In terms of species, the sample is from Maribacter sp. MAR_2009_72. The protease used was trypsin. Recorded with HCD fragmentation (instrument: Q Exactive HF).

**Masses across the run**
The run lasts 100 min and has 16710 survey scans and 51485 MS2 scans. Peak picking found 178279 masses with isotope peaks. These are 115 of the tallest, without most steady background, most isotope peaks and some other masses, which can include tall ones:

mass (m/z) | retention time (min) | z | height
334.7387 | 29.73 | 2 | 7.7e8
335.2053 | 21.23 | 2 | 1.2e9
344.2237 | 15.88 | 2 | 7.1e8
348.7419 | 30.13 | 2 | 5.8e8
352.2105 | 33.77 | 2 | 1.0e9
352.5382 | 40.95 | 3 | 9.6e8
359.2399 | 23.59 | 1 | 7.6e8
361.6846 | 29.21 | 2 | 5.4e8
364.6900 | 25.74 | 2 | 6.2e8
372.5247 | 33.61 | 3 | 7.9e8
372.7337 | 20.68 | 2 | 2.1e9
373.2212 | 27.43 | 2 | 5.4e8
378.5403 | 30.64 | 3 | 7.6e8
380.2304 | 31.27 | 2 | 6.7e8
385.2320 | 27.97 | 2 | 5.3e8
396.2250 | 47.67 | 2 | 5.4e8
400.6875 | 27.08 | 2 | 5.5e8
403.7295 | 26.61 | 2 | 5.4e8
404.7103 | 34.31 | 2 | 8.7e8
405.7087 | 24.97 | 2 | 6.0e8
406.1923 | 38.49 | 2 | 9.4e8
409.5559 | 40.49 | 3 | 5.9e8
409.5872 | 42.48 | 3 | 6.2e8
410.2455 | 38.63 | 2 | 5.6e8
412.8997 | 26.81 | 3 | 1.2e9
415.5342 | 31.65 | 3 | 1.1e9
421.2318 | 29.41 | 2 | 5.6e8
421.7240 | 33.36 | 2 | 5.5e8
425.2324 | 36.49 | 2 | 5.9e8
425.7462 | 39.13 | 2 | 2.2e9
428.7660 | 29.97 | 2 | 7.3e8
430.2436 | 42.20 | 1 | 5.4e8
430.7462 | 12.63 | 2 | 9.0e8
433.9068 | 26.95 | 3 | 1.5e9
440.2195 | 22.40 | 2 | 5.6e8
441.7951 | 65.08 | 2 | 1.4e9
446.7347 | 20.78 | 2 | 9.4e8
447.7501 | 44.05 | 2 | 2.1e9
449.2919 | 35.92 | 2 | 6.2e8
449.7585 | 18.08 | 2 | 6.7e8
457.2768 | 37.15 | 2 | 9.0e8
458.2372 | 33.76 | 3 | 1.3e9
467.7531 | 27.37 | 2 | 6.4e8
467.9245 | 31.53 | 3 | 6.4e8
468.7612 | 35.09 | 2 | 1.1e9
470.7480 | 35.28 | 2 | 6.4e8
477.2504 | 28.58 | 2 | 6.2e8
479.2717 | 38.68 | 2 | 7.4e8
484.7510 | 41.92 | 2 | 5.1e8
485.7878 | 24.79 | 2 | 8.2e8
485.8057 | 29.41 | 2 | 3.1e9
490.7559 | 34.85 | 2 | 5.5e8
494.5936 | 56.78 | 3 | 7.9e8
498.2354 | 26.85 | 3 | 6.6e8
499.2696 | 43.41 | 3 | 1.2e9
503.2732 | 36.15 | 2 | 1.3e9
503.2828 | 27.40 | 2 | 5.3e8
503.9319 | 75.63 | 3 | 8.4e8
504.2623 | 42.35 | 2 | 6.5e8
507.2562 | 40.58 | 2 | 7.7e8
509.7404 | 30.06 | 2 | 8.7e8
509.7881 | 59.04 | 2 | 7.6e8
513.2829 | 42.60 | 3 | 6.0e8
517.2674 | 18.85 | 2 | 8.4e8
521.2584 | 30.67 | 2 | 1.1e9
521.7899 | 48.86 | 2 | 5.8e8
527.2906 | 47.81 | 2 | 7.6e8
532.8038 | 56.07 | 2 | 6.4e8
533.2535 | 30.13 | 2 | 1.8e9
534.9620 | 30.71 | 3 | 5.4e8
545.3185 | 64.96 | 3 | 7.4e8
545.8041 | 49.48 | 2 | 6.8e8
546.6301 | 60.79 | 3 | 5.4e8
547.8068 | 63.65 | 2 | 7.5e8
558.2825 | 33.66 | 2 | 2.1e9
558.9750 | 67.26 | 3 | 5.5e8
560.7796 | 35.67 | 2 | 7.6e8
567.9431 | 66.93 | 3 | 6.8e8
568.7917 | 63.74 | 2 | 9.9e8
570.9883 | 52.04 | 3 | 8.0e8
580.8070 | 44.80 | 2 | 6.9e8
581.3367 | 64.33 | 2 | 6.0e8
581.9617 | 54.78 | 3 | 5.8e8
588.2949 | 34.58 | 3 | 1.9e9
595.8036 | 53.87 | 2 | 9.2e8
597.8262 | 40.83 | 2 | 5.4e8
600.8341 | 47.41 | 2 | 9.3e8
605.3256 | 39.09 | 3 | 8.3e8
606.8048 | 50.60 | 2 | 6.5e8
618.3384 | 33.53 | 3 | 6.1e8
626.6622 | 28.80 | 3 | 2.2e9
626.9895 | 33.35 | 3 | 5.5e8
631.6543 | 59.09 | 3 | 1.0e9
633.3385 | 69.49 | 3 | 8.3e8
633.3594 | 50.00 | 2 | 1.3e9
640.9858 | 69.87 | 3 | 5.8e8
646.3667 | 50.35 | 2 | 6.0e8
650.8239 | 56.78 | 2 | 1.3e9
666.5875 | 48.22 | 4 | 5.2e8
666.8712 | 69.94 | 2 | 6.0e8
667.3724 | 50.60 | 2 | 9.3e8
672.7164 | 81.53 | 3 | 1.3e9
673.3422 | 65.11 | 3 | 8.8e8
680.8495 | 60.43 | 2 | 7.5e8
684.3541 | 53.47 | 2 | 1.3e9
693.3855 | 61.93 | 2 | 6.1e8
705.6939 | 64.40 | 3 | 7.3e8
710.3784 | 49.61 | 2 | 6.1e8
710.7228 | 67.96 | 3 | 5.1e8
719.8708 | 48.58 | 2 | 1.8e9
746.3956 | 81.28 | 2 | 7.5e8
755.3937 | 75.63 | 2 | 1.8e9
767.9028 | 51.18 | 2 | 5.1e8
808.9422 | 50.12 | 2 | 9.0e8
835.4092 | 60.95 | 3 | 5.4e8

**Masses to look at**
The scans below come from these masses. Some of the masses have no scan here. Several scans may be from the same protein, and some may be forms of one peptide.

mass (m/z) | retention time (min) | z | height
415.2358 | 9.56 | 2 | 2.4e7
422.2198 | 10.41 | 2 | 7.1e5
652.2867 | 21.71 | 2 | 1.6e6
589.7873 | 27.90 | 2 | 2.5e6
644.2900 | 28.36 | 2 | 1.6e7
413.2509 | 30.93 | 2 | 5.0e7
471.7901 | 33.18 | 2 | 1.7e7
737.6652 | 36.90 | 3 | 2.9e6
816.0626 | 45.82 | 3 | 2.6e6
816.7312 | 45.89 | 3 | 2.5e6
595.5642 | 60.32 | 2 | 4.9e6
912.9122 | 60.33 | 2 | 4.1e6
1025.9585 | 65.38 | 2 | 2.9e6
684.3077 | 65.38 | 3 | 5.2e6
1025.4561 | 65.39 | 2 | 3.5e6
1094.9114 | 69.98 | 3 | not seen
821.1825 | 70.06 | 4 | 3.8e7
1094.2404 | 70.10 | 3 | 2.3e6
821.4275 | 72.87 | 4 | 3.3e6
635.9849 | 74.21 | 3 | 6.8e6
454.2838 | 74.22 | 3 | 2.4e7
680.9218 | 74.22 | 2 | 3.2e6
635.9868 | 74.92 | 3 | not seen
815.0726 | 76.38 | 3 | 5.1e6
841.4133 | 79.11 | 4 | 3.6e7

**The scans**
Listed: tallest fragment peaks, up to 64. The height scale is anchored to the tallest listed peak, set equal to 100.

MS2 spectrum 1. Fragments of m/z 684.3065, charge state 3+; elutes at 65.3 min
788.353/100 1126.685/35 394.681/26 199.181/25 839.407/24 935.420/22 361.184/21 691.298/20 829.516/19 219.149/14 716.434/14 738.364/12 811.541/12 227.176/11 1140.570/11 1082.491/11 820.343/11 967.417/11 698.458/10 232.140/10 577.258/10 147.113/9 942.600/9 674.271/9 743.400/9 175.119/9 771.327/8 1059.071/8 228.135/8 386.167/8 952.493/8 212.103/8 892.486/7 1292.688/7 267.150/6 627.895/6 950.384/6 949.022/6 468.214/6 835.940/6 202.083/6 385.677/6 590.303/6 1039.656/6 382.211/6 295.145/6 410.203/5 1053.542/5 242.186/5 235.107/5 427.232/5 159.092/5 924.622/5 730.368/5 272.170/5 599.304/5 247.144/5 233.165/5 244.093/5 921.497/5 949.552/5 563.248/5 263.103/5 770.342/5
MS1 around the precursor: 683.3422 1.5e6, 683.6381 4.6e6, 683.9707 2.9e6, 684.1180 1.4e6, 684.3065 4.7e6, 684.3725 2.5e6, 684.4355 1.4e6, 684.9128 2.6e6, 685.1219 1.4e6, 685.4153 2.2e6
Putative peptide: FVNSDEQFFFPNTDEGR at M+2
Estimated confidence: 0.99
Ion assignments: 175.119 (y1) | 202.083 (NS internal) | 212.103 (PN internal) | 219.149 (a2) | 232.140 (y2) | 247.144 (b2) | 267.150 (FF-CO internal) | 295.145 (FF internal) | 361.184 (b3) | 385.677 (y7-H2O++) | 386.167 (y7-NH3++) | 394.681 (y7++) | 468.214 (y8++) | 563.248 (b5) | 577.258 (y5) | 674.271 (b6-H2O) | 691.298 (y6) | 770.342 (y7-H2O) | 771.327 (y7-NH3) | 788.353 (y7) | 820.343 (b7) | 935.420 (y8) | 950.384 (b8-NH3) | 967.417 (b8) | 1082.491 (y9)

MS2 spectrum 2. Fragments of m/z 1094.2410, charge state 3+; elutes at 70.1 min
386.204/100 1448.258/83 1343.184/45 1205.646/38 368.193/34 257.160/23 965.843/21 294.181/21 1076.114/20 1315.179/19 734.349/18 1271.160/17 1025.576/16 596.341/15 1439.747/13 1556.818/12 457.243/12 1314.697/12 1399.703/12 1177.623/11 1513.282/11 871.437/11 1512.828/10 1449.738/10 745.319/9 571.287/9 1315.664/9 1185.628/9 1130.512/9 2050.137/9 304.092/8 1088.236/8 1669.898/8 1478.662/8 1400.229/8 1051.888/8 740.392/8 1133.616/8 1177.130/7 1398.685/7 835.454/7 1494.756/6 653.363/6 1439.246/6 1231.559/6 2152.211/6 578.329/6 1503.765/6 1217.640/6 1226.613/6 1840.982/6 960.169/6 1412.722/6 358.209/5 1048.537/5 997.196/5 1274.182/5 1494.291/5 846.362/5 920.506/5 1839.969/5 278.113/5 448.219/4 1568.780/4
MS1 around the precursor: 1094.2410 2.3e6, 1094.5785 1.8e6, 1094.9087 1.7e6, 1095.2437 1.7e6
Putative peptide: AGKEPIGSMGSDTPIAVLSQRPQLIYNYFK
Estimated confidence: 0.99
Ion assignments: 257.160 (b3) | 278.113 (YN internal) | 294.181 (y2) | 358.209 (a4) | 368.193 (b4-H2O) | 386.204 (b4) | 457.243 (y3) | 571.287 (y4) | 578.329 (b6-H2O) | 596.341 (b6) | 653.363 (b7) | 734.349 (y5) | 740.392 (b8) | 835.454 (y13++) | 871.437 (b9) | 920.506 (y15++) | 1025.576 (y17++) | 1048.537 (b21++) | 1088.236 (precursor-H2O+++) | 1130.512 (b12) | 1133.616 (y19++) | 1177.130 (y20++) | 1177.623 (y20++ iso1) | 1185.628 (y9) | 1205.646 (y21++) | 1217.640 (b24++) | 1231.559 (b13) | 1271.160 (y22++) | 1274.182 (b25++) | 1343.184 (y24++) | 1412.722 (b27++) | 1439.246 (y26-H2O++) | 1439.747 (y26-NH3++) | 1448.258 (y26++) | 1503.765 (y27-H2O++) | 1556.818 (y12) | 1669.898 (y13) | 2050.137 (y17)

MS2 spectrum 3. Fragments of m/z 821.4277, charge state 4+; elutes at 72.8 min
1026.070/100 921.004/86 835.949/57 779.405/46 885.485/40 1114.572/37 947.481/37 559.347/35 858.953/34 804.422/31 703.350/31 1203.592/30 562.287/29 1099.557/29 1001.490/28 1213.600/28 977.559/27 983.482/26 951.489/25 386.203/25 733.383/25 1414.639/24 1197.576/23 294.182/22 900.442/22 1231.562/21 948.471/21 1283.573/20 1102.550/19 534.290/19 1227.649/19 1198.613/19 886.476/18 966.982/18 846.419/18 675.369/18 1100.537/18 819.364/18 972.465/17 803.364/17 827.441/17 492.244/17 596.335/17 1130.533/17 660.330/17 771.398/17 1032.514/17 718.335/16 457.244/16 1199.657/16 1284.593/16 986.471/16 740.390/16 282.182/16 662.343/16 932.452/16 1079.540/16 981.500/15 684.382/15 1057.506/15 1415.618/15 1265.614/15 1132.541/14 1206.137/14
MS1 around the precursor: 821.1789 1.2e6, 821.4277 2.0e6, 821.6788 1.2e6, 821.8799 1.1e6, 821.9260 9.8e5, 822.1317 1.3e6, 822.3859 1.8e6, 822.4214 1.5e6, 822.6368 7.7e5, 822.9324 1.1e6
Putative peptide: AGKEPIGSMGSDTPIAVLSQRPQLIYN(+0.98)YFK at M+1
Estimated confidence: 0.45
Lower-ranked matches: AGKEPIGSMGSDTPIAVLSQRPQ(+0.98)LIYNYFK at M+1 [0.10]; AGKEPIGSMGSDTPIAVLSQ(+0.98)RPQLIYNYFK at M+1 [0.05]; something unlisted [0.40]
Ion assignments under the best match: 282.182 (PIA internal) | 294.182 (y2) | 386.203 (b4) | 457.244 (y3) | 596.335 (b6) | 684.382 (y17+++) | 740.390 (b8) | 779.405 (y12++) | 804.422 (y21+++) | 827.441 (y13-NH3++) | 835.949 (y13++) | 885.485 (y14++) | 921.004 (y15++) | 1026.070 (y17++) | 1206.137 (y21++) | 1231.562 (b13)

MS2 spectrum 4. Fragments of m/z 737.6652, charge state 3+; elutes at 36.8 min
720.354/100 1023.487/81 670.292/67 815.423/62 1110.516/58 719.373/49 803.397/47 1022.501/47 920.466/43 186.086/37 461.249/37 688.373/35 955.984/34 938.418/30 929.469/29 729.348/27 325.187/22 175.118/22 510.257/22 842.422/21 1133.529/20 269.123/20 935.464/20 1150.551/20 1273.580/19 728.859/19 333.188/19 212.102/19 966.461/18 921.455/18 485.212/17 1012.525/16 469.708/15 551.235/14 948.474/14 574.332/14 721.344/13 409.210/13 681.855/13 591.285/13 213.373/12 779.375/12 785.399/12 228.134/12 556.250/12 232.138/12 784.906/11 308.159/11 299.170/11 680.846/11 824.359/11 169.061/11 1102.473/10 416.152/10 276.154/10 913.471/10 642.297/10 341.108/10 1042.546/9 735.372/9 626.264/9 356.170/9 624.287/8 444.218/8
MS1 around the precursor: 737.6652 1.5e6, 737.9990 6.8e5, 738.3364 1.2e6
Putative peptide: AFHEANPGNYSGYDNIQTGR
Estimated confidence: 0.99
Ion assignments: 175.118 (y1) | 232.138 (y2) | 269.123 (NPG internal) | 333.188 (y3) | 356.170 (b3) | 444.218 (y4-NH3) | 461.249 (y4) | 469.708 (b9++) | 485.212 (b4) | 551.235 (b10++) | 556.250 (b5) | 574.332 (y5) | 642.297 (a6) | 670.292 (b6) | 688.373 (y6) | 803.397 (y7) | 824.359 (b8) | 938.418 (b9) | 966.461 (y8) | 1023.487 (y9) | 1110.516 (y10) | 1273.580 (y11)

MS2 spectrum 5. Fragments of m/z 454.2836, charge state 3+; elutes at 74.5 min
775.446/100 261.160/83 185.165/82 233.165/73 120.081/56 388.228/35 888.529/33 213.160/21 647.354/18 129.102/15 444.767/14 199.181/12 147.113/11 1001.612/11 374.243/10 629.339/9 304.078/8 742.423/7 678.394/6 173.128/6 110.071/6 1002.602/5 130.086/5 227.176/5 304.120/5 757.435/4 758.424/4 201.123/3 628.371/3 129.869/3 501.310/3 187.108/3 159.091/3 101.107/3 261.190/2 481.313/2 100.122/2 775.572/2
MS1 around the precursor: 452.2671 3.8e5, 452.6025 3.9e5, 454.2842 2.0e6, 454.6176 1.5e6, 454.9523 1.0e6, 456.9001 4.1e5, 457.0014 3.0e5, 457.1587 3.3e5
Putative peptide: VLFLLPFRLDK
Estimated confidence: 0.99
Ion assignments: 101.107 (immonium K) | 120.081 (immonium F) | 129.102 (y1-H2O) | 130.086 (y1-NH3) | 147.113 (y1) | 185.165 (a2) | 199.181 (LL-CO internal) | 213.160 (b2) | 227.176 (LL internal) | 233.165 (LF-CO internal) | 261.160 (LF internal) | 374.243 (LFL internal) | 388.228 (y6++) | 444.767 (y7++) | 501.310 (y8++) | 629.339 (PFRLD internal) | 678.394 (y5) | 757.435 (y6-H2O) | 758.424 (y6-NH3) | 775.446 (y6) | 888.529 (y7) | 1001.612 (y8)

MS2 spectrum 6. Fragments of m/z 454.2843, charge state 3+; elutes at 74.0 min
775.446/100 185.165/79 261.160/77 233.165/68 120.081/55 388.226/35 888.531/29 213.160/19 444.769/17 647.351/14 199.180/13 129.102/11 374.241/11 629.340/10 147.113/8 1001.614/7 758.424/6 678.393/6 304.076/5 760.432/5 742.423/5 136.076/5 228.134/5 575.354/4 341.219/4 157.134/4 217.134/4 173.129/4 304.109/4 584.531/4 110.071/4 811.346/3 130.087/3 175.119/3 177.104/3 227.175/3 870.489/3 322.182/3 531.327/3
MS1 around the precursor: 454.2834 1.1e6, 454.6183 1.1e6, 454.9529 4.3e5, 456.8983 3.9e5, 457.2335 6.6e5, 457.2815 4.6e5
Same precursor as scan 5. The peaks in common include that scan's b2, y1, y5, y6, y6++, y7, y7++ and y8.
Putative peptide: VLFLLPFRLDK
Estimated confidence: 0.99
Ion assignments: 120.081 (immonium F) | 129.102 (y1-H2O) | 130.087 (y1-NH3) | 147.113 (y1) | 185.165 (a2) | 199.180 (LL-CO internal) | 213.160 (b2) | 227.175 (LL internal) | 233.165 (LF-CO internal) | 261.160 (LF internal) | 374.241 (LFL internal) | 388.226 (y6++) | 444.769 (y7++) | 531.327 (y4) | 629.340 (PFRLD internal) | 678.393 (y5) | 758.424 (y6-NH3) | 775.446 (y6) | 888.531 (y7) | 1001.614 (y8)

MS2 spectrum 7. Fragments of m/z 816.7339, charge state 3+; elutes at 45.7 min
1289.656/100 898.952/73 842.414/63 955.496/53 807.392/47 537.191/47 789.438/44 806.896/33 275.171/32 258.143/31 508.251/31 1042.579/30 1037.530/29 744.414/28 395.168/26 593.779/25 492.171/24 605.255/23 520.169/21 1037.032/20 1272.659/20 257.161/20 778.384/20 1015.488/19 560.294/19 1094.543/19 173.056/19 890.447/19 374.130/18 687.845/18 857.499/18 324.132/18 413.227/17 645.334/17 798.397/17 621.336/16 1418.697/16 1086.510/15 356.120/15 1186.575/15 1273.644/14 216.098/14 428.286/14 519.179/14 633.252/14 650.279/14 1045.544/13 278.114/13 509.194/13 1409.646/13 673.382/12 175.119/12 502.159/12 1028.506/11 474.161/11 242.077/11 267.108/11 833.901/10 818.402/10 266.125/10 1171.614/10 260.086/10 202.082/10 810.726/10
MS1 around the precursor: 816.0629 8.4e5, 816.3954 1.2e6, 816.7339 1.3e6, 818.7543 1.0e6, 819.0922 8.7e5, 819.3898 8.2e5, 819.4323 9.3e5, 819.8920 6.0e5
Putative peptide: DGSNYIIAGHEPFSANNRLDQK at M+2
Estimated confidence: 0.99
Ion assignments: 173.056 (b2) | 202.082 (SN internal) | 242.077 (b3-H2O) | 257.161 (y2-H2O) | 258.143 (y2-NH3) | 260.086 (b3) | 266.125 (AGH internal) | 267.108 (HE internal) | 275.171 (y2) | 278.114 (NY internal) | 324.132 (GHE internal) | 356.120 (b4-H2O) | 374.130 (b4) | 395.168 (AGHE internal) | 519.179 (b5-H2O) | 520.169 (b5-NH3) | 537.191 (b5) | 633.252 (b6-NH3) | 645.334 (y11++) | 650.279 (b6) | 778.384 (y13++) | 806.896 (y14++) | 807.392 (y14++ iso1) | 833.901 (y15-NH3++) | 842.414 (y15++) | 890.447 (y16-NH3++) | 898.952 (y16++) | 955.496 (y17++) | 1028.506 (y9-NH3) | 1037.032 (y18++) | 1037.530 (y18++ iso1) | 1045.544 (y9) | 1086.510 (b20++) | 1289.656 (y11) | 1418.697 (y12)

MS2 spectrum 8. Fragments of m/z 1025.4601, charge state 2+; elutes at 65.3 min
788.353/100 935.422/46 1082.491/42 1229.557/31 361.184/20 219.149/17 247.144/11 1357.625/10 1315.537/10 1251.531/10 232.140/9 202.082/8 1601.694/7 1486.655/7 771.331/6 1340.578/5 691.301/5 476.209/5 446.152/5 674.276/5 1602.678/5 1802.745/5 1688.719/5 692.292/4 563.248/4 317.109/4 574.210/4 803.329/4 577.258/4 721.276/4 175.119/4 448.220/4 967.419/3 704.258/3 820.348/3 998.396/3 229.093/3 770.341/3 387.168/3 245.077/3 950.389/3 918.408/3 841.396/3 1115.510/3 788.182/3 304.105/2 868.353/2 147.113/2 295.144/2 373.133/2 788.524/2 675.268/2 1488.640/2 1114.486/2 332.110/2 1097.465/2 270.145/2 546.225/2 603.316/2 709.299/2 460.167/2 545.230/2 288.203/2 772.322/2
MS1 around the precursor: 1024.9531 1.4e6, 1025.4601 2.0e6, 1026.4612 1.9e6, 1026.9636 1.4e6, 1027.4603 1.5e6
Putative peptide: FVNSDEQFFFPNTDEGR at M+1
Estimated confidence: 0.99
Ion assignments: 175.119 (y1) | 202.082 (NS internal) | 219.149 (a2) | 232.140 (y2) | 245.077 (DE internal) | 247.144 (b2) | 295.144 (FF internal) | 317.109 (NSD internal) | 332.110 (SDE internal) | 361.184 (b3) | 373.133 (DEQ internal) | 446.152 (NSDE internal) | 448.220 (b4) | 460.167 (SDEQ internal) | 476.209 (y4) | 545.230 (b5-H2O) | 546.225 (b5-NH3) | 563.248 (b5) | 577.258 (y5) | 674.276 (b6-H2O) | 675.268 (b6-NH3) | 691.301 (y6) | 692.292 (b6) | 770.341 (y7-H2O) | 771.331 (y7-NH3) | 788.353 (y7) | 803.329 (b7-NH3) | 820.348 (b7) | 935.422 (y8) | 950.389 (b8-NH3) | 967.419 (b8) | 1082.491 (y9) | 1097.465 (b9-NH3) | 1114.486 (b9) | 1229.557 (y10) | 1357.625 (y11) | 1486.655 (y12) | 1601.694 (y13) | 1688.719 (b14) | 1802.745 (y15)

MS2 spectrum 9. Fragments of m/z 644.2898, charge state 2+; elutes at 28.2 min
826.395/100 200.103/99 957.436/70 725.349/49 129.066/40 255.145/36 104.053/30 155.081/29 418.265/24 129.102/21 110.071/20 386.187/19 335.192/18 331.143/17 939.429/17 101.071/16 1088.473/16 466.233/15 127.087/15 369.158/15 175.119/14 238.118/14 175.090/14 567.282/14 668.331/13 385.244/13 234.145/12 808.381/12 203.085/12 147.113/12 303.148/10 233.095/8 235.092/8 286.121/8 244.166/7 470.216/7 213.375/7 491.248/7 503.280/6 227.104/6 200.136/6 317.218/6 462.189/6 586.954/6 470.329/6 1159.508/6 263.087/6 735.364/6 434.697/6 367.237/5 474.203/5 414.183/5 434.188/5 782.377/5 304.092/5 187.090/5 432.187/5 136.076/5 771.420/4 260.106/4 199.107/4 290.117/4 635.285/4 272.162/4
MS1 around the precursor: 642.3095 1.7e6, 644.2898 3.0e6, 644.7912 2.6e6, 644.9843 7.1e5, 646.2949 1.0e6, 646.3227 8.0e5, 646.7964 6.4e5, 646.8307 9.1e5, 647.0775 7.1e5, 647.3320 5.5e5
Putative peptide: GAAMMTGTTMTSK
Estimated confidence: 0.99
Ion assignments: 101.071 (a2) | 104.053 (immonium M) | 129.066 (b2) | 129.102 (y1-H2O) | 147.113 (y1) | 175.090 (AM-CO internal) | 200.103 (b3) | 203.085 (AM internal) | 233.095 (MT internal) | 234.145 (y2) | 235.092 (MM-CO internal) | 263.087 (MM internal) | 290.117 (MTG internal) | 303.148 (a4) | 331.143 (b4) | 335.192 (y3) | 466.233 (y4) | 470.216 (y9-H2O++) | 567.282 (y5) | 635.285 (precursor-H2O++) | 668.331 (y6) | 725.349 (y7) | 808.381 (y8-H2O) | 826.395 (y8) | 939.429 (y9-H2O) | 957.436 (y9) | 1088.473 (y10) | 1159.508 (y11)

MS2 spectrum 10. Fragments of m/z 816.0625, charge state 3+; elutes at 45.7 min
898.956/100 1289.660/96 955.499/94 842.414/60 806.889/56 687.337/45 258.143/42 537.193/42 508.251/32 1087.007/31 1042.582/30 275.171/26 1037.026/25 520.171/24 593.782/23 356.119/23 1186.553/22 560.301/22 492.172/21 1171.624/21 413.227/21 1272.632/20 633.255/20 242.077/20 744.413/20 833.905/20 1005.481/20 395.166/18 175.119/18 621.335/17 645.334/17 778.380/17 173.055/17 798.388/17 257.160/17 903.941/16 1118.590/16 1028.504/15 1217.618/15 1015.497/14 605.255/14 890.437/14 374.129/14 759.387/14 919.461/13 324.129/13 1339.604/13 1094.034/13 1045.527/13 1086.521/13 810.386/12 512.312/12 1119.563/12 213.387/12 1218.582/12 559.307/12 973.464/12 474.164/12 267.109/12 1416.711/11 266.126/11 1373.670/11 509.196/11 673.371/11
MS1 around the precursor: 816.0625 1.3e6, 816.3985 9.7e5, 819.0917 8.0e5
Putative peptide: DGSNYIIAGHEPFSANNRLDQK
Estimated confidence: 0.99
Ion assignments: 173.055 (b2) | 242.077 (b3-H2O) | 257.160 (y2-H2O) | 258.143 (y2-NH3) | 266.126 (AGH internal) | 267.109 (HE internal) | 275.171 (y2) | 324.129 (GHE internal) | 356.119 (b4-H2O) | 374.129 (b4) | 395.166 (AGHE internal) | 509.196 (a5) | 520.171 (b5-NH3) | 537.193 (b5) | 633.255 (b6-NH3) | 645.334 (y11++) | 778.380 (y13++) | 798.388 (y14-NH3++) | 806.889 (y14++) | 810.386 (precursor-NH3+++) | 833.905 (y15-NH3++) | 842.414 (y15++) | 890.437 (y16-NH3++) | 898.956 (y16++) | 955.499 (y17++) | 1028.504 (y9-NH3) | 1037.026 (y18++) | 1045.527 (y9) | 1086.521 (b20++) | 1094.034 (y19++) | 1272.632 (y11-NH3) | 1289.660 (y11)

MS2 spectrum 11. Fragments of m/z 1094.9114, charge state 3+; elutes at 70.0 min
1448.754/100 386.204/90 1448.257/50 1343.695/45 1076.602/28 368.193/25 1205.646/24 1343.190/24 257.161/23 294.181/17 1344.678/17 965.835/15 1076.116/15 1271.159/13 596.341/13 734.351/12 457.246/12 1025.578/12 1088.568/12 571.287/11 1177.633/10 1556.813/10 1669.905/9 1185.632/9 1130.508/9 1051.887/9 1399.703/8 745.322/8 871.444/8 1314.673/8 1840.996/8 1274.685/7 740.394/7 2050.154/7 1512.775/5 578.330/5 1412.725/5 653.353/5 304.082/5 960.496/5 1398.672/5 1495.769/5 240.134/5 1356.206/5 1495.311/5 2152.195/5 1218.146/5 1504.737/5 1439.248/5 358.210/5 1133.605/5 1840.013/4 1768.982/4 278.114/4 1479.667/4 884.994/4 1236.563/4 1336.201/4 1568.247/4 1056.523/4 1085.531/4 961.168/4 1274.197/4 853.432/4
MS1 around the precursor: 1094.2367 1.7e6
Putative peptide: AGKEPIGSMGSDTPIAVLSQRPQLIYNYFK at M+2
Estimated confidence: 0.99
Ion assignments: 240.134 (b3-NH3) | 257.161 (b3) | 278.114 (YN internal) | 294.181 (y2) | 358.210 (a4) | 368.193 (b4-H2O) | 386.204 (b4) | 457.246 (y3) | 571.287 (y4) | 578.330 (b6-H2O) | 596.341 (b6) | 653.353 (b7) | 734.351 (y5) | 740.394 (b8) | 853.432 (b9-H2O) | 871.444 (b9) | 884.994 (y14++) | 1025.578 (y17++) | 1076.116 (y18++) | 1088.568 (y8) | 1130.508 (b12) | 1133.605 (y19++) | 1185.632 (y9) | 1205.646 (y21++) | 1271.159 (y22++) | 1274.197 (b25++) | 1314.673 (y23++) | 1343.190 (y24++) | 1343.695 (y24++ iso1) | 1412.725 (b27++) | 1439.248 (y26-H2O++) | 1448.257 (y26++) | 1448.754 (y26++ iso1) | 1512.775 (y27++) | 1556.813 (y12) | 1669.905 (y13) | 1768.982 (y14) | 1840.013 (y15) | 2050.154 (y17)

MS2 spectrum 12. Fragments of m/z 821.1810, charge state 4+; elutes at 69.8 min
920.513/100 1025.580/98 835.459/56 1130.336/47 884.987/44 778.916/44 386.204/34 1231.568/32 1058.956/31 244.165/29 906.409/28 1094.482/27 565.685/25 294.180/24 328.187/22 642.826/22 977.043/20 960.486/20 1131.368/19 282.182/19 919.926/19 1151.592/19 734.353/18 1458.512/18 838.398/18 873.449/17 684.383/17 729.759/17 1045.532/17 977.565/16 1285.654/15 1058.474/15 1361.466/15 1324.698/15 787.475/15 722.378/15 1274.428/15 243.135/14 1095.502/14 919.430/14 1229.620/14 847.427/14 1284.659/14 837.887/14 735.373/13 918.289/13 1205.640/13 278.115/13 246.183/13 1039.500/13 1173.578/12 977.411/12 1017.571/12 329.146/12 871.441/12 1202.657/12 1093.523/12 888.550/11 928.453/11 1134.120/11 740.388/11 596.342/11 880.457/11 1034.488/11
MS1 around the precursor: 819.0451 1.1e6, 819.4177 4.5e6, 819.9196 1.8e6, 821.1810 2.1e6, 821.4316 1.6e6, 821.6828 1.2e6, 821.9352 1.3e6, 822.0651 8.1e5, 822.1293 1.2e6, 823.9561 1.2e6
Putative peptide: AGKEPIGSMGSDTPIAVLSQRPQLIYNYFK at M+1
Estimated confidence: 0.99
Ion assignments: 278.115 (YN internal) | 282.182 (PIA internal) | 294.180 (y2) | 386.204 (b4) | 596.342 (b6) | 722.378 (b8-H2O) | 734.353 (y5) | 740.388 (b8) | 778.916 (y12++) | 835.459 (y13++) | 847.427 (y6) | 871.441 (b9) | 884.987 (y14++) | 920.513 (y15++) | 928.453 (b10) | 977.043 (y16++) | 1025.580 (y17++) | 1045.532 (b29+++) | 1205.640 (y21++) | 1231.568 (b13) | 1324.698 (y10-NH3)

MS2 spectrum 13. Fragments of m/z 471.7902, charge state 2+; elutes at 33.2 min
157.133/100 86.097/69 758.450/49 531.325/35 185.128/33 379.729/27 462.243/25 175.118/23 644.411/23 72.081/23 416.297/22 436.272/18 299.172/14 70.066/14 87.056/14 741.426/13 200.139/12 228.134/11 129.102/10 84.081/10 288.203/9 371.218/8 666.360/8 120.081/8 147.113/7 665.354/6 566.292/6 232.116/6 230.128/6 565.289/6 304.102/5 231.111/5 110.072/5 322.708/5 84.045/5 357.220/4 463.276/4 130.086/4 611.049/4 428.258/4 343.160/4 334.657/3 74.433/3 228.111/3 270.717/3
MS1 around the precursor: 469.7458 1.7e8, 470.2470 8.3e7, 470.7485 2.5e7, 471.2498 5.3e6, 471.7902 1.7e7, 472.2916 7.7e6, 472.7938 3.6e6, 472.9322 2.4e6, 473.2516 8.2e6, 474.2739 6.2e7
Putative peptide: ALNLDKLR
Estimated confidence: 0.99
Ion assignments: 84.081 (immonium K-NH3) | 86.097 (immonium L/I) | 87.056 (immonium N) | 157.133 (a2) | 175.118 (y1) | 185.128 (b2) | 200.139 (LN-CO internal) | 228.134 (LN internal) | 288.203 (y2) | 299.172 (b3) | 322.708 (y5++) | 343.160 (NLD internal) | 371.218 (y6-NH3++) | 379.729 (y6++) | 416.297 (y3) | 436.272 (y7++) | 463.276 (precursor-NH3++) | 531.325 (y4) | 644.411 (y5) | 741.426 (y6-NH3) | 758.450 (y6)

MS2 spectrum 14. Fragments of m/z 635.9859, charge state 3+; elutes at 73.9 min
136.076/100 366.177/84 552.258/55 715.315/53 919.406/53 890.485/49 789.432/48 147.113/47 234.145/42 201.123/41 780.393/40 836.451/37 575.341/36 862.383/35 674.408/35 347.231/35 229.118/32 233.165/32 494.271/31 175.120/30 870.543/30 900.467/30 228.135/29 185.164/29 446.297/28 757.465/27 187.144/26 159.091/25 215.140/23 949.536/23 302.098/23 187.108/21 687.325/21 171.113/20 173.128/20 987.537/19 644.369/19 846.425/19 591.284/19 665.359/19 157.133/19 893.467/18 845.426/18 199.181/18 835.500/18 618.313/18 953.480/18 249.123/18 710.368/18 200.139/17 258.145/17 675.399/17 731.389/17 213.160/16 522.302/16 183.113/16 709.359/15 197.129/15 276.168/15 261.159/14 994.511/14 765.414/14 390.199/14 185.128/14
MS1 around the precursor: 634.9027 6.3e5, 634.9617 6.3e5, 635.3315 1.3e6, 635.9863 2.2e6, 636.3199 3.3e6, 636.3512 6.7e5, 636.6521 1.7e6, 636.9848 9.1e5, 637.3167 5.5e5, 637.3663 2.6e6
Putative peptide: DLHWYFGPTDVEVLSK
Estimated confidence: 0.99
Ion assignments: 136.076 (immonium Y) | 147.113 (y1) | 159.091 (immonium W) | 185.164 (VL-CO internal) | 201.123 (a2) | 213.160 (VL internal) | 215.140 (y4-NH3++) | 229.118 (b2) | 234.145 (y2) | 347.231 (y3) | 366.177 (b3) | 446.297 (y4) | 494.271 (y9++) | 552.258 (b4) | 575.341 (y5) | 674.408 (y6) | 687.325 (a5) | 715.315 (b5) | 789.432 (y7) | 862.383 (b6) | 890.485 (y8) | 919.406 (b7) | 987.537 (y9)

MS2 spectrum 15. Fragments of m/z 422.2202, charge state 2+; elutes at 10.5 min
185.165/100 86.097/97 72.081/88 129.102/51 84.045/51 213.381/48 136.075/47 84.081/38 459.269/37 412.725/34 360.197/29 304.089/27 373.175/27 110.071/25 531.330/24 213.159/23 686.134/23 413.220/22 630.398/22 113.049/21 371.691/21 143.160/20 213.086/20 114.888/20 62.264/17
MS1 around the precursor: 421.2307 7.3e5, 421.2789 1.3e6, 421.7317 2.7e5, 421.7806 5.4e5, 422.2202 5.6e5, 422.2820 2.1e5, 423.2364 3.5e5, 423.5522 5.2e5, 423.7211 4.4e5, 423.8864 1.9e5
Putative peptide: no peptide assigned

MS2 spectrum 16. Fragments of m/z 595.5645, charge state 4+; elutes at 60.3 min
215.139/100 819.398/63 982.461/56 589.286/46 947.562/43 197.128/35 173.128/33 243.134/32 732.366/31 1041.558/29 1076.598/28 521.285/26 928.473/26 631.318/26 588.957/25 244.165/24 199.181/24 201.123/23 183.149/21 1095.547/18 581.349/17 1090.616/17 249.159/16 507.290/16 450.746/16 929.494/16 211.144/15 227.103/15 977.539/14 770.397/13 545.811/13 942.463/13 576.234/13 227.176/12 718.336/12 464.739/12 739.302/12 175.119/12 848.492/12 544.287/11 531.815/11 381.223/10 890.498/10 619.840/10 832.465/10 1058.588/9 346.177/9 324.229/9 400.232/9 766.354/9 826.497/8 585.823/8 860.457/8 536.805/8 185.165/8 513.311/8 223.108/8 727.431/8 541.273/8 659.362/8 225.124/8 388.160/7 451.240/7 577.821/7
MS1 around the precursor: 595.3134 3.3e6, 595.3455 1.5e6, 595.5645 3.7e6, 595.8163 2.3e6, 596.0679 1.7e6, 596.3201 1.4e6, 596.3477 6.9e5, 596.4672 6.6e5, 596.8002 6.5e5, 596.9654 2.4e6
Putative peptide: ELPQYIDTPIIIYSTSYHPK at M+1
Estimated confidence: 0.90
Ion assignments: 215.139 (a2) | 225.124 (b2-H2O) | 243.134 (b2) | 244.165 (y2) | 324.229 (PII internal) | 381.223 (y3) | 388.160 (SYH internal) | 544.287 (y4) | 718.336 (PQYIDT internal) | 732.366 (y6) | 819.398 (y7) | 942.463 (b8-H2O) | 982.461 (y8) | 1095.547 (y9)

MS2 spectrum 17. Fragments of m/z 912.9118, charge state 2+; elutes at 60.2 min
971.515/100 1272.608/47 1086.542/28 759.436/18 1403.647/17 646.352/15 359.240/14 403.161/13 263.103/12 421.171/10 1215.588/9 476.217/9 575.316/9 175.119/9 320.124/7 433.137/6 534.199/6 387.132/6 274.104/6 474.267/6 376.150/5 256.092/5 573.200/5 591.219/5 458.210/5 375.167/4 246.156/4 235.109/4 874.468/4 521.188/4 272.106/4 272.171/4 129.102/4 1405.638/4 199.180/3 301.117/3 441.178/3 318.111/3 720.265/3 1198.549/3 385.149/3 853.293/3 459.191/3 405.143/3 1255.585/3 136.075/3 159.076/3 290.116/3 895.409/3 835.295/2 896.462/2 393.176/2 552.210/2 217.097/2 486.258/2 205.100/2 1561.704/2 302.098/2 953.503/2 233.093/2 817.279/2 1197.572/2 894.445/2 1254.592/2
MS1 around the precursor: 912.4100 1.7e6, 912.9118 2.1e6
Putative peptide: FDGTMGEDPDLATDLAR at M+1
Estimated confidence: 0.99
Ion assignments: 159.076 (GT internal) | 175.119 (y1) | 205.100 (TM-CO internal) | 233.093 (TM internal) | 235.109 (a2) | 246.156 (y2) | 256.092 (DGT-H2O internal) | 263.103 (b2) | 272.106 (GTM-H2O internal) | 274.104 (DGT internal) | 290.116 (GTM internal) | 302.098 (GED internal) | 318.111 (MGE internal) | 320.124 (b3) | 359.240 (y3) | 393.176 (a4) | 403.161 (b4-H2O) | 405.143 (DGTM internal) | 421.171 (b4) | 433.137 (MGED internal) | 474.267 (y4) | 486.258 (y9++) | 534.199 (b5-H2O) | 552.210 (b5) | 575.316 (y5) | 591.219 (b6-H2O) | 646.352 (y6) | 720.265 (b7-H2O) | 759.436 (y7) | 835.295 (b8-H2O) | 874.468 (y8) | 953.503 (y9-H2O) | 971.515 (y9) | 1086.542 (y10) | 1197.572 (y11-H2O) | 1198.549 (y11-NH3) | 1215.588 (y11) | 1254.592 (y12-H2O) | 1255.585 (y12-NH3) | 1272.608 (y12) | 1403.647 (y13) | 1561.704 (y15)

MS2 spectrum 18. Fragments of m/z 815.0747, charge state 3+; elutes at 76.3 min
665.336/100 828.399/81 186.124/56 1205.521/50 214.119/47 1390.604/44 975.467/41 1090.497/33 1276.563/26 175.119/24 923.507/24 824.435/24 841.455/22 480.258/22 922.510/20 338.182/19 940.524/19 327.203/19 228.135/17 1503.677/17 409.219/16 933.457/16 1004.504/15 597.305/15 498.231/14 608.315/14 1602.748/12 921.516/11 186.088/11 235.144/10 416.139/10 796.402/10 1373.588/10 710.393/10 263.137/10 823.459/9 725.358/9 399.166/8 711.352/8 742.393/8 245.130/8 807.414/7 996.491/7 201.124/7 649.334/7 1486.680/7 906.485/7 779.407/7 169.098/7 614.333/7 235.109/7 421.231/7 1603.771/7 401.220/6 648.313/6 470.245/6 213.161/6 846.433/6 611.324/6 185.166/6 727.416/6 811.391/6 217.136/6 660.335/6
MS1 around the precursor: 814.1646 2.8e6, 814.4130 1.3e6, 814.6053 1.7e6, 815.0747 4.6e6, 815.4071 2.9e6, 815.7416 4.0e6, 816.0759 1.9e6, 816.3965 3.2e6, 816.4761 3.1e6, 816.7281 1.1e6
Putative peptide: NVINGPFVVINADDFYGQAAYR
Estimated confidence: 0.99
Ion assignments: 175.119 (y1) | 185.166 (VI-CO internal) | 186.088 (NA internal) | 186.124 (a2) | 213.161 (VI internal) | 214.119 (b2) | 228.135 (IN internal) | 235.109 (AY internal) | 245.130 (PF internal) | 327.203 (b3) | 338.182 (y2) | 401.220 (GPFV internal) | 409.219 (y3) | 416.139 (NADD internal) | 480.258 (y4) | 608.315 (y5) | 648.313 (y6-NH3) | 665.336 (y6) | 725.358 (b7-NH3) | 742.393 (b7) | 824.435 (b8-NH3) | 828.399 (y7) | 841.455 (b8) | 922.510 (b9-H2O) | 940.524 (b9) | 975.467 (y8) | 1090.497 (y9) | 1205.521 (y10) | 1276.563 (y11) | 1390.604 (y12) | 1503.677 (y13) | 1602.748 (y14)

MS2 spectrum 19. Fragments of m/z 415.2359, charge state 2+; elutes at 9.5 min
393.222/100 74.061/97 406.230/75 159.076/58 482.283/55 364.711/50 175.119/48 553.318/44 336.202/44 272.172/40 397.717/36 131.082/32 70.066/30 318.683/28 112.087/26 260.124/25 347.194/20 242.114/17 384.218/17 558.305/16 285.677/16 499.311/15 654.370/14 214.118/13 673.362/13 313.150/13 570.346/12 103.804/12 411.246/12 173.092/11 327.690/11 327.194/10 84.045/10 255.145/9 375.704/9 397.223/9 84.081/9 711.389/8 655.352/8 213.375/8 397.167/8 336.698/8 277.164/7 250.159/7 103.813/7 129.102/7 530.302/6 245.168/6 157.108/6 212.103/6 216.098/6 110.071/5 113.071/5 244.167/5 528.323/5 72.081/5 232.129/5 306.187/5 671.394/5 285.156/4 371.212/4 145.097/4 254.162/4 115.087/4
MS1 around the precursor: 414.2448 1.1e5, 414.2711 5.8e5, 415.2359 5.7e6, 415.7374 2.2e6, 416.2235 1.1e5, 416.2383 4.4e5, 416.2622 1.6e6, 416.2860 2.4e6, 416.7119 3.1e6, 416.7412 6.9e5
Putative peptide: TGTAARPR
Estimated confidence: 0.99
Ion assignments: 70.066 (immonium P) | 74.061 (a1) | 112.087 (immonium R-NH3) | 131.082 (a2) | 145.097 (TA-CO internal) | 157.108 (y1-H2O) | 159.076 (b2) | 173.092 (TA internal) | 175.119 (y1) | 232.129 (a3) | 242.114 (b3-H2O) | 250.159 (y4++) | 254.162 (y2-H2O) | 255.145 (y2-NH3) | 260.124 (b3) | 272.172 (y2) | 277.164 (y5-NH3++) | 285.677 (y5++) | 313.150 (b4-H2O) | 327.194 (y6-H2O++) | 327.690 (y6-NH3++) | 336.202 (y6++) | 364.711 (y7++) | 406.230 (precursor-H2O++) | 411.246 (y3-NH3) | 482.283 (y4-NH3) | 499.311 (y4) | 530.302 (a6) | 553.318 (y5-NH3) | 558.305 (b6) | 570.346 (y5) | 654.370 (y6-NH3) | 655.352 (b7) | 671.394 (y6) | 711.389 (y7-NH3)

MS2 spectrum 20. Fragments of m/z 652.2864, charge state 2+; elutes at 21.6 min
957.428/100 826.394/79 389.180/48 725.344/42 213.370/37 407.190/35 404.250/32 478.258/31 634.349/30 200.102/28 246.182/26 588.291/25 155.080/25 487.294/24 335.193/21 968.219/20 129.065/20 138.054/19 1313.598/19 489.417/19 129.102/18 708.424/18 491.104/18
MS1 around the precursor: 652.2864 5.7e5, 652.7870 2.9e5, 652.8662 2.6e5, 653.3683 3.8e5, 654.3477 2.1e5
Relative to scan 9, the neutral mass is about 15.99 Da heavier. Shared peaks include that scan's b2, b3, y3, y7, y8 and y9.
Putative peptide: GAAM(+15.99)MTGTTMTSK
Estimated confidence: 0.95
Ion assignments: 129.065 (b2) | 129.102 (y1-H2O) | 200.102 (b3) | 335.193 (y3) | 725.344 (y7) | 826.394 (y8) | 957.428 (y9)

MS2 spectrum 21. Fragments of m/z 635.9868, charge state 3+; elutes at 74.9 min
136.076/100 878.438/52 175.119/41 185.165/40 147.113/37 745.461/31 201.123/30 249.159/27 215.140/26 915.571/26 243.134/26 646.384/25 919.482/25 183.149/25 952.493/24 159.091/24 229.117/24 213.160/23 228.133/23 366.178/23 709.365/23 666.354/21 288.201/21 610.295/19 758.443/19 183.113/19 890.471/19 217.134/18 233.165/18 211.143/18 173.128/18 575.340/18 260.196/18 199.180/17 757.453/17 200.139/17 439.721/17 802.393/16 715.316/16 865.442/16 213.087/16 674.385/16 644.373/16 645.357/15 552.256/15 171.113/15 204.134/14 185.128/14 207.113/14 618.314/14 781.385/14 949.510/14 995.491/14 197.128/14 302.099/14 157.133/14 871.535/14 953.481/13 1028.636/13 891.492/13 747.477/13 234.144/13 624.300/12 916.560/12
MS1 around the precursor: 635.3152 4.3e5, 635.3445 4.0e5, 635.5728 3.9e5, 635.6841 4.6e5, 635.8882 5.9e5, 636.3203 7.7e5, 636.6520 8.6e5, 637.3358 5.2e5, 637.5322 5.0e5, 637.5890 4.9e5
The same precursor as scan 14. Shared peaks include that scan's b2, b3, b4, b5, y1, y2, y5 and y8.
Putative peptide: DLHWYFGPTDVEVLSK
Estimated confidence: 0.99
Ion assignments: 136.076 (immonium Y) | 147.113 (y1) | 159.091 (immonium W) | 201.123 (a2) | 215.140 (y4-NH3++) | 229.117 (b2) | 234.144 (y2) | 366.178 (b3) | 552.256 (b4) | 575.340 (y5) | 715.316 (b5) | 890.471 (y8)

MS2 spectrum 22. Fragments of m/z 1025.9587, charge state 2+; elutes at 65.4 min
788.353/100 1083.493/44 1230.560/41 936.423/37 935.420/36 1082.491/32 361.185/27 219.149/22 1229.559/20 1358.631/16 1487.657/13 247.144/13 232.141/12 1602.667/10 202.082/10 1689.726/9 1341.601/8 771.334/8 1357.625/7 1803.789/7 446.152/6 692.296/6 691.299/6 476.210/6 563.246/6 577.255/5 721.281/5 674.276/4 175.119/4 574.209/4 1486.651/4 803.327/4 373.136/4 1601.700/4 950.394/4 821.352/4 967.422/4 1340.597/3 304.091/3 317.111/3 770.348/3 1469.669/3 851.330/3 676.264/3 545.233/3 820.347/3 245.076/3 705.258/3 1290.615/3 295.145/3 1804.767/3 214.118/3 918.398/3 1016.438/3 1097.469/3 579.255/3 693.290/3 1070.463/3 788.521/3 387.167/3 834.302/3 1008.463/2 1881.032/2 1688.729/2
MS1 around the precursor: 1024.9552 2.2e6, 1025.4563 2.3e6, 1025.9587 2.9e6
Putative peptide: FVNSDEQFFFPNTDEGR at M+2
Estimated confidence: 0.99
Ion assignments: 175.119 (y1) | 202.082 (NS internal) | 214.118 (VN internal) | 219.149 (a2) | 232.141 (y2) | 245.076 (DE internal) | 247.144 (b2) | 295.145 (FF internal) | 317.111 (NSD internal) | 361.185 (b3) | 373.136 (DEQ internal) | 446.152 (NSDE internal) | 476.210 (y4) | 545.233 (b5-H2O) | 563.246 (b5) | 577.255 (y5) | 674.276 (b6-H2O) | 691.299 (y6) | 692.296 (b6) | 770.348 (y7-H2O) | 771.334 (y7-NH3) | 788.353 (y7) | 803.327 (b7-NH3) | 820.347 (b7) | 821.352 (b7 iso1) | 918.398 (y8-NH3) | 935.420 (y8) | 936.423 (y8 iso1) | 950.394 (b8-NH3) | 967.422 (b8) | 1016.438 (precursor-NH3++) | 1082.491 (y9) | 1083.493 (y9 iso1) | 1097.469 (b9-NH3) | 1229.559 (y10) | 1230.560 (y10 iso1) | 1340.597 (b11-H2O) | 1341.601 (b11-NH3) | 1357.625 (y11) | 1358.631 (y11 iso1) | 1486.651 (y12) | 1487.657 (y12 iso1) | 1601.700 (y13) | 1688.729 (b14) | 1689.726 (b14 iso1)

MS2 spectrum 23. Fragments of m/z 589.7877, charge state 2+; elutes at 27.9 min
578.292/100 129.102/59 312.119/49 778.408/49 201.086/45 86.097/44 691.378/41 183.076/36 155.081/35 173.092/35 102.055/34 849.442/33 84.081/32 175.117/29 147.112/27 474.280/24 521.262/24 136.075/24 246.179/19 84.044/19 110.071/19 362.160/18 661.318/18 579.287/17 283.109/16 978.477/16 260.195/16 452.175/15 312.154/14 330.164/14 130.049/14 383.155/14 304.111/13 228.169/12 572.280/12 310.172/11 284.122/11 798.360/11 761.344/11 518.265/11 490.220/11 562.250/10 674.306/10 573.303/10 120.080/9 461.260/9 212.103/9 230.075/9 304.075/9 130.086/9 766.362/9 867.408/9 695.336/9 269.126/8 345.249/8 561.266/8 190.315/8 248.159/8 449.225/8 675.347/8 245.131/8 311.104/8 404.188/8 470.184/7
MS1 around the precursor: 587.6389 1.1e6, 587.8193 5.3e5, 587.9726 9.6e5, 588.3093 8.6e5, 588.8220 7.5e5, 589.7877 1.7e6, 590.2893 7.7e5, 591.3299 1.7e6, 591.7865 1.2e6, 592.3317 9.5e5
Putative peptide: EAEASIGPNYK
Estimated confidence: 0.99
Ion assignments: 84.044 (immonium E-H2O) | 84.081 (immonium K-NH3) | 86.097 (immonium L/I) | 102.055 (a1) | 129.102 (y1-H2O) | 130.086 (y1-NH3) | 136.075 (immonium Y) | 147.112 (y1) | 155.081 (GP internal) | 173.092 (a2) | 183.076 (b2-H2O) | 201.086 (b2) | 212.103 (PN internal) | 310.172 (y2) | 312.119 (b3-H2O) | 383.155 (b4-H2O) | 470.184 (b5-H2O) | 521.262 (y4) | 561.266 (y5-NH3) | 578.292 (y5) | 691.378 (y6) | 778.408 (y7) | 849.442 (y8) | 978.477 (y9)

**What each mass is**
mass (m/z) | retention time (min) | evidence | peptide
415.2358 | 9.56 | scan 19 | TGTAARPR
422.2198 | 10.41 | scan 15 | unknown
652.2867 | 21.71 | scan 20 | GAAM(+15.99)MTGTTMTSK
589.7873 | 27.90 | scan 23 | EAEASIGPNYK
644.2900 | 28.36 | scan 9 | GAAMMTGTTMTSK
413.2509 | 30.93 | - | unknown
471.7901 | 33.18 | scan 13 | ALNLDKLR
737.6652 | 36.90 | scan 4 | AFHEANPGNYSGYDNIQTGR
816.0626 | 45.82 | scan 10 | DGSNYIIAGHEPFSANNRLDQK
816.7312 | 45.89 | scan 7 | DGSNYIIAGHEPFSANNRLDQK at M+2
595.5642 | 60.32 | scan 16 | ELPQYIDTPIIIYSTSYHPK at M+1
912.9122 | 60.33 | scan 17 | FDGTMGEDPDLATDLAR at M+1
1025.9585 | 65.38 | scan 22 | FVNSDEQFFFPNTDEGR at M+2
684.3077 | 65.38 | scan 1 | FVNSDEQFFFPNTDEGR at M+2
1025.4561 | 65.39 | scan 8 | FVNSDEQFFFPNTDEGR at M+1
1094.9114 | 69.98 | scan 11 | AGKEPIGSMGSDTPIAVLSQRPQLIYNYFK at M+2
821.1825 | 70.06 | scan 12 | AGKEPIGSMGSDTPIAVLSQRPQLIYNYFK at M+1
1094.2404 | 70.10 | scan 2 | AGKEPIGSMGSDTPIAVLSQRPQLIYNYFK
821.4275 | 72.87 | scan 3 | AGKEPIGSMGSDTPIAVLSQRPQLIYN(+0.98)YFK at M+1 (only a guess)
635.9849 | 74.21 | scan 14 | DLHWYFGPTDVEVLSK
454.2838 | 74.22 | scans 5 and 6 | VLFLLPFRLDK
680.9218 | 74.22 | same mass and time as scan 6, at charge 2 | VLFLLPFRLDK
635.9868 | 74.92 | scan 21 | DLHWYFGPTDVEVLSK
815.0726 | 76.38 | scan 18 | NVINGPFVVINADDFYGQAAYR
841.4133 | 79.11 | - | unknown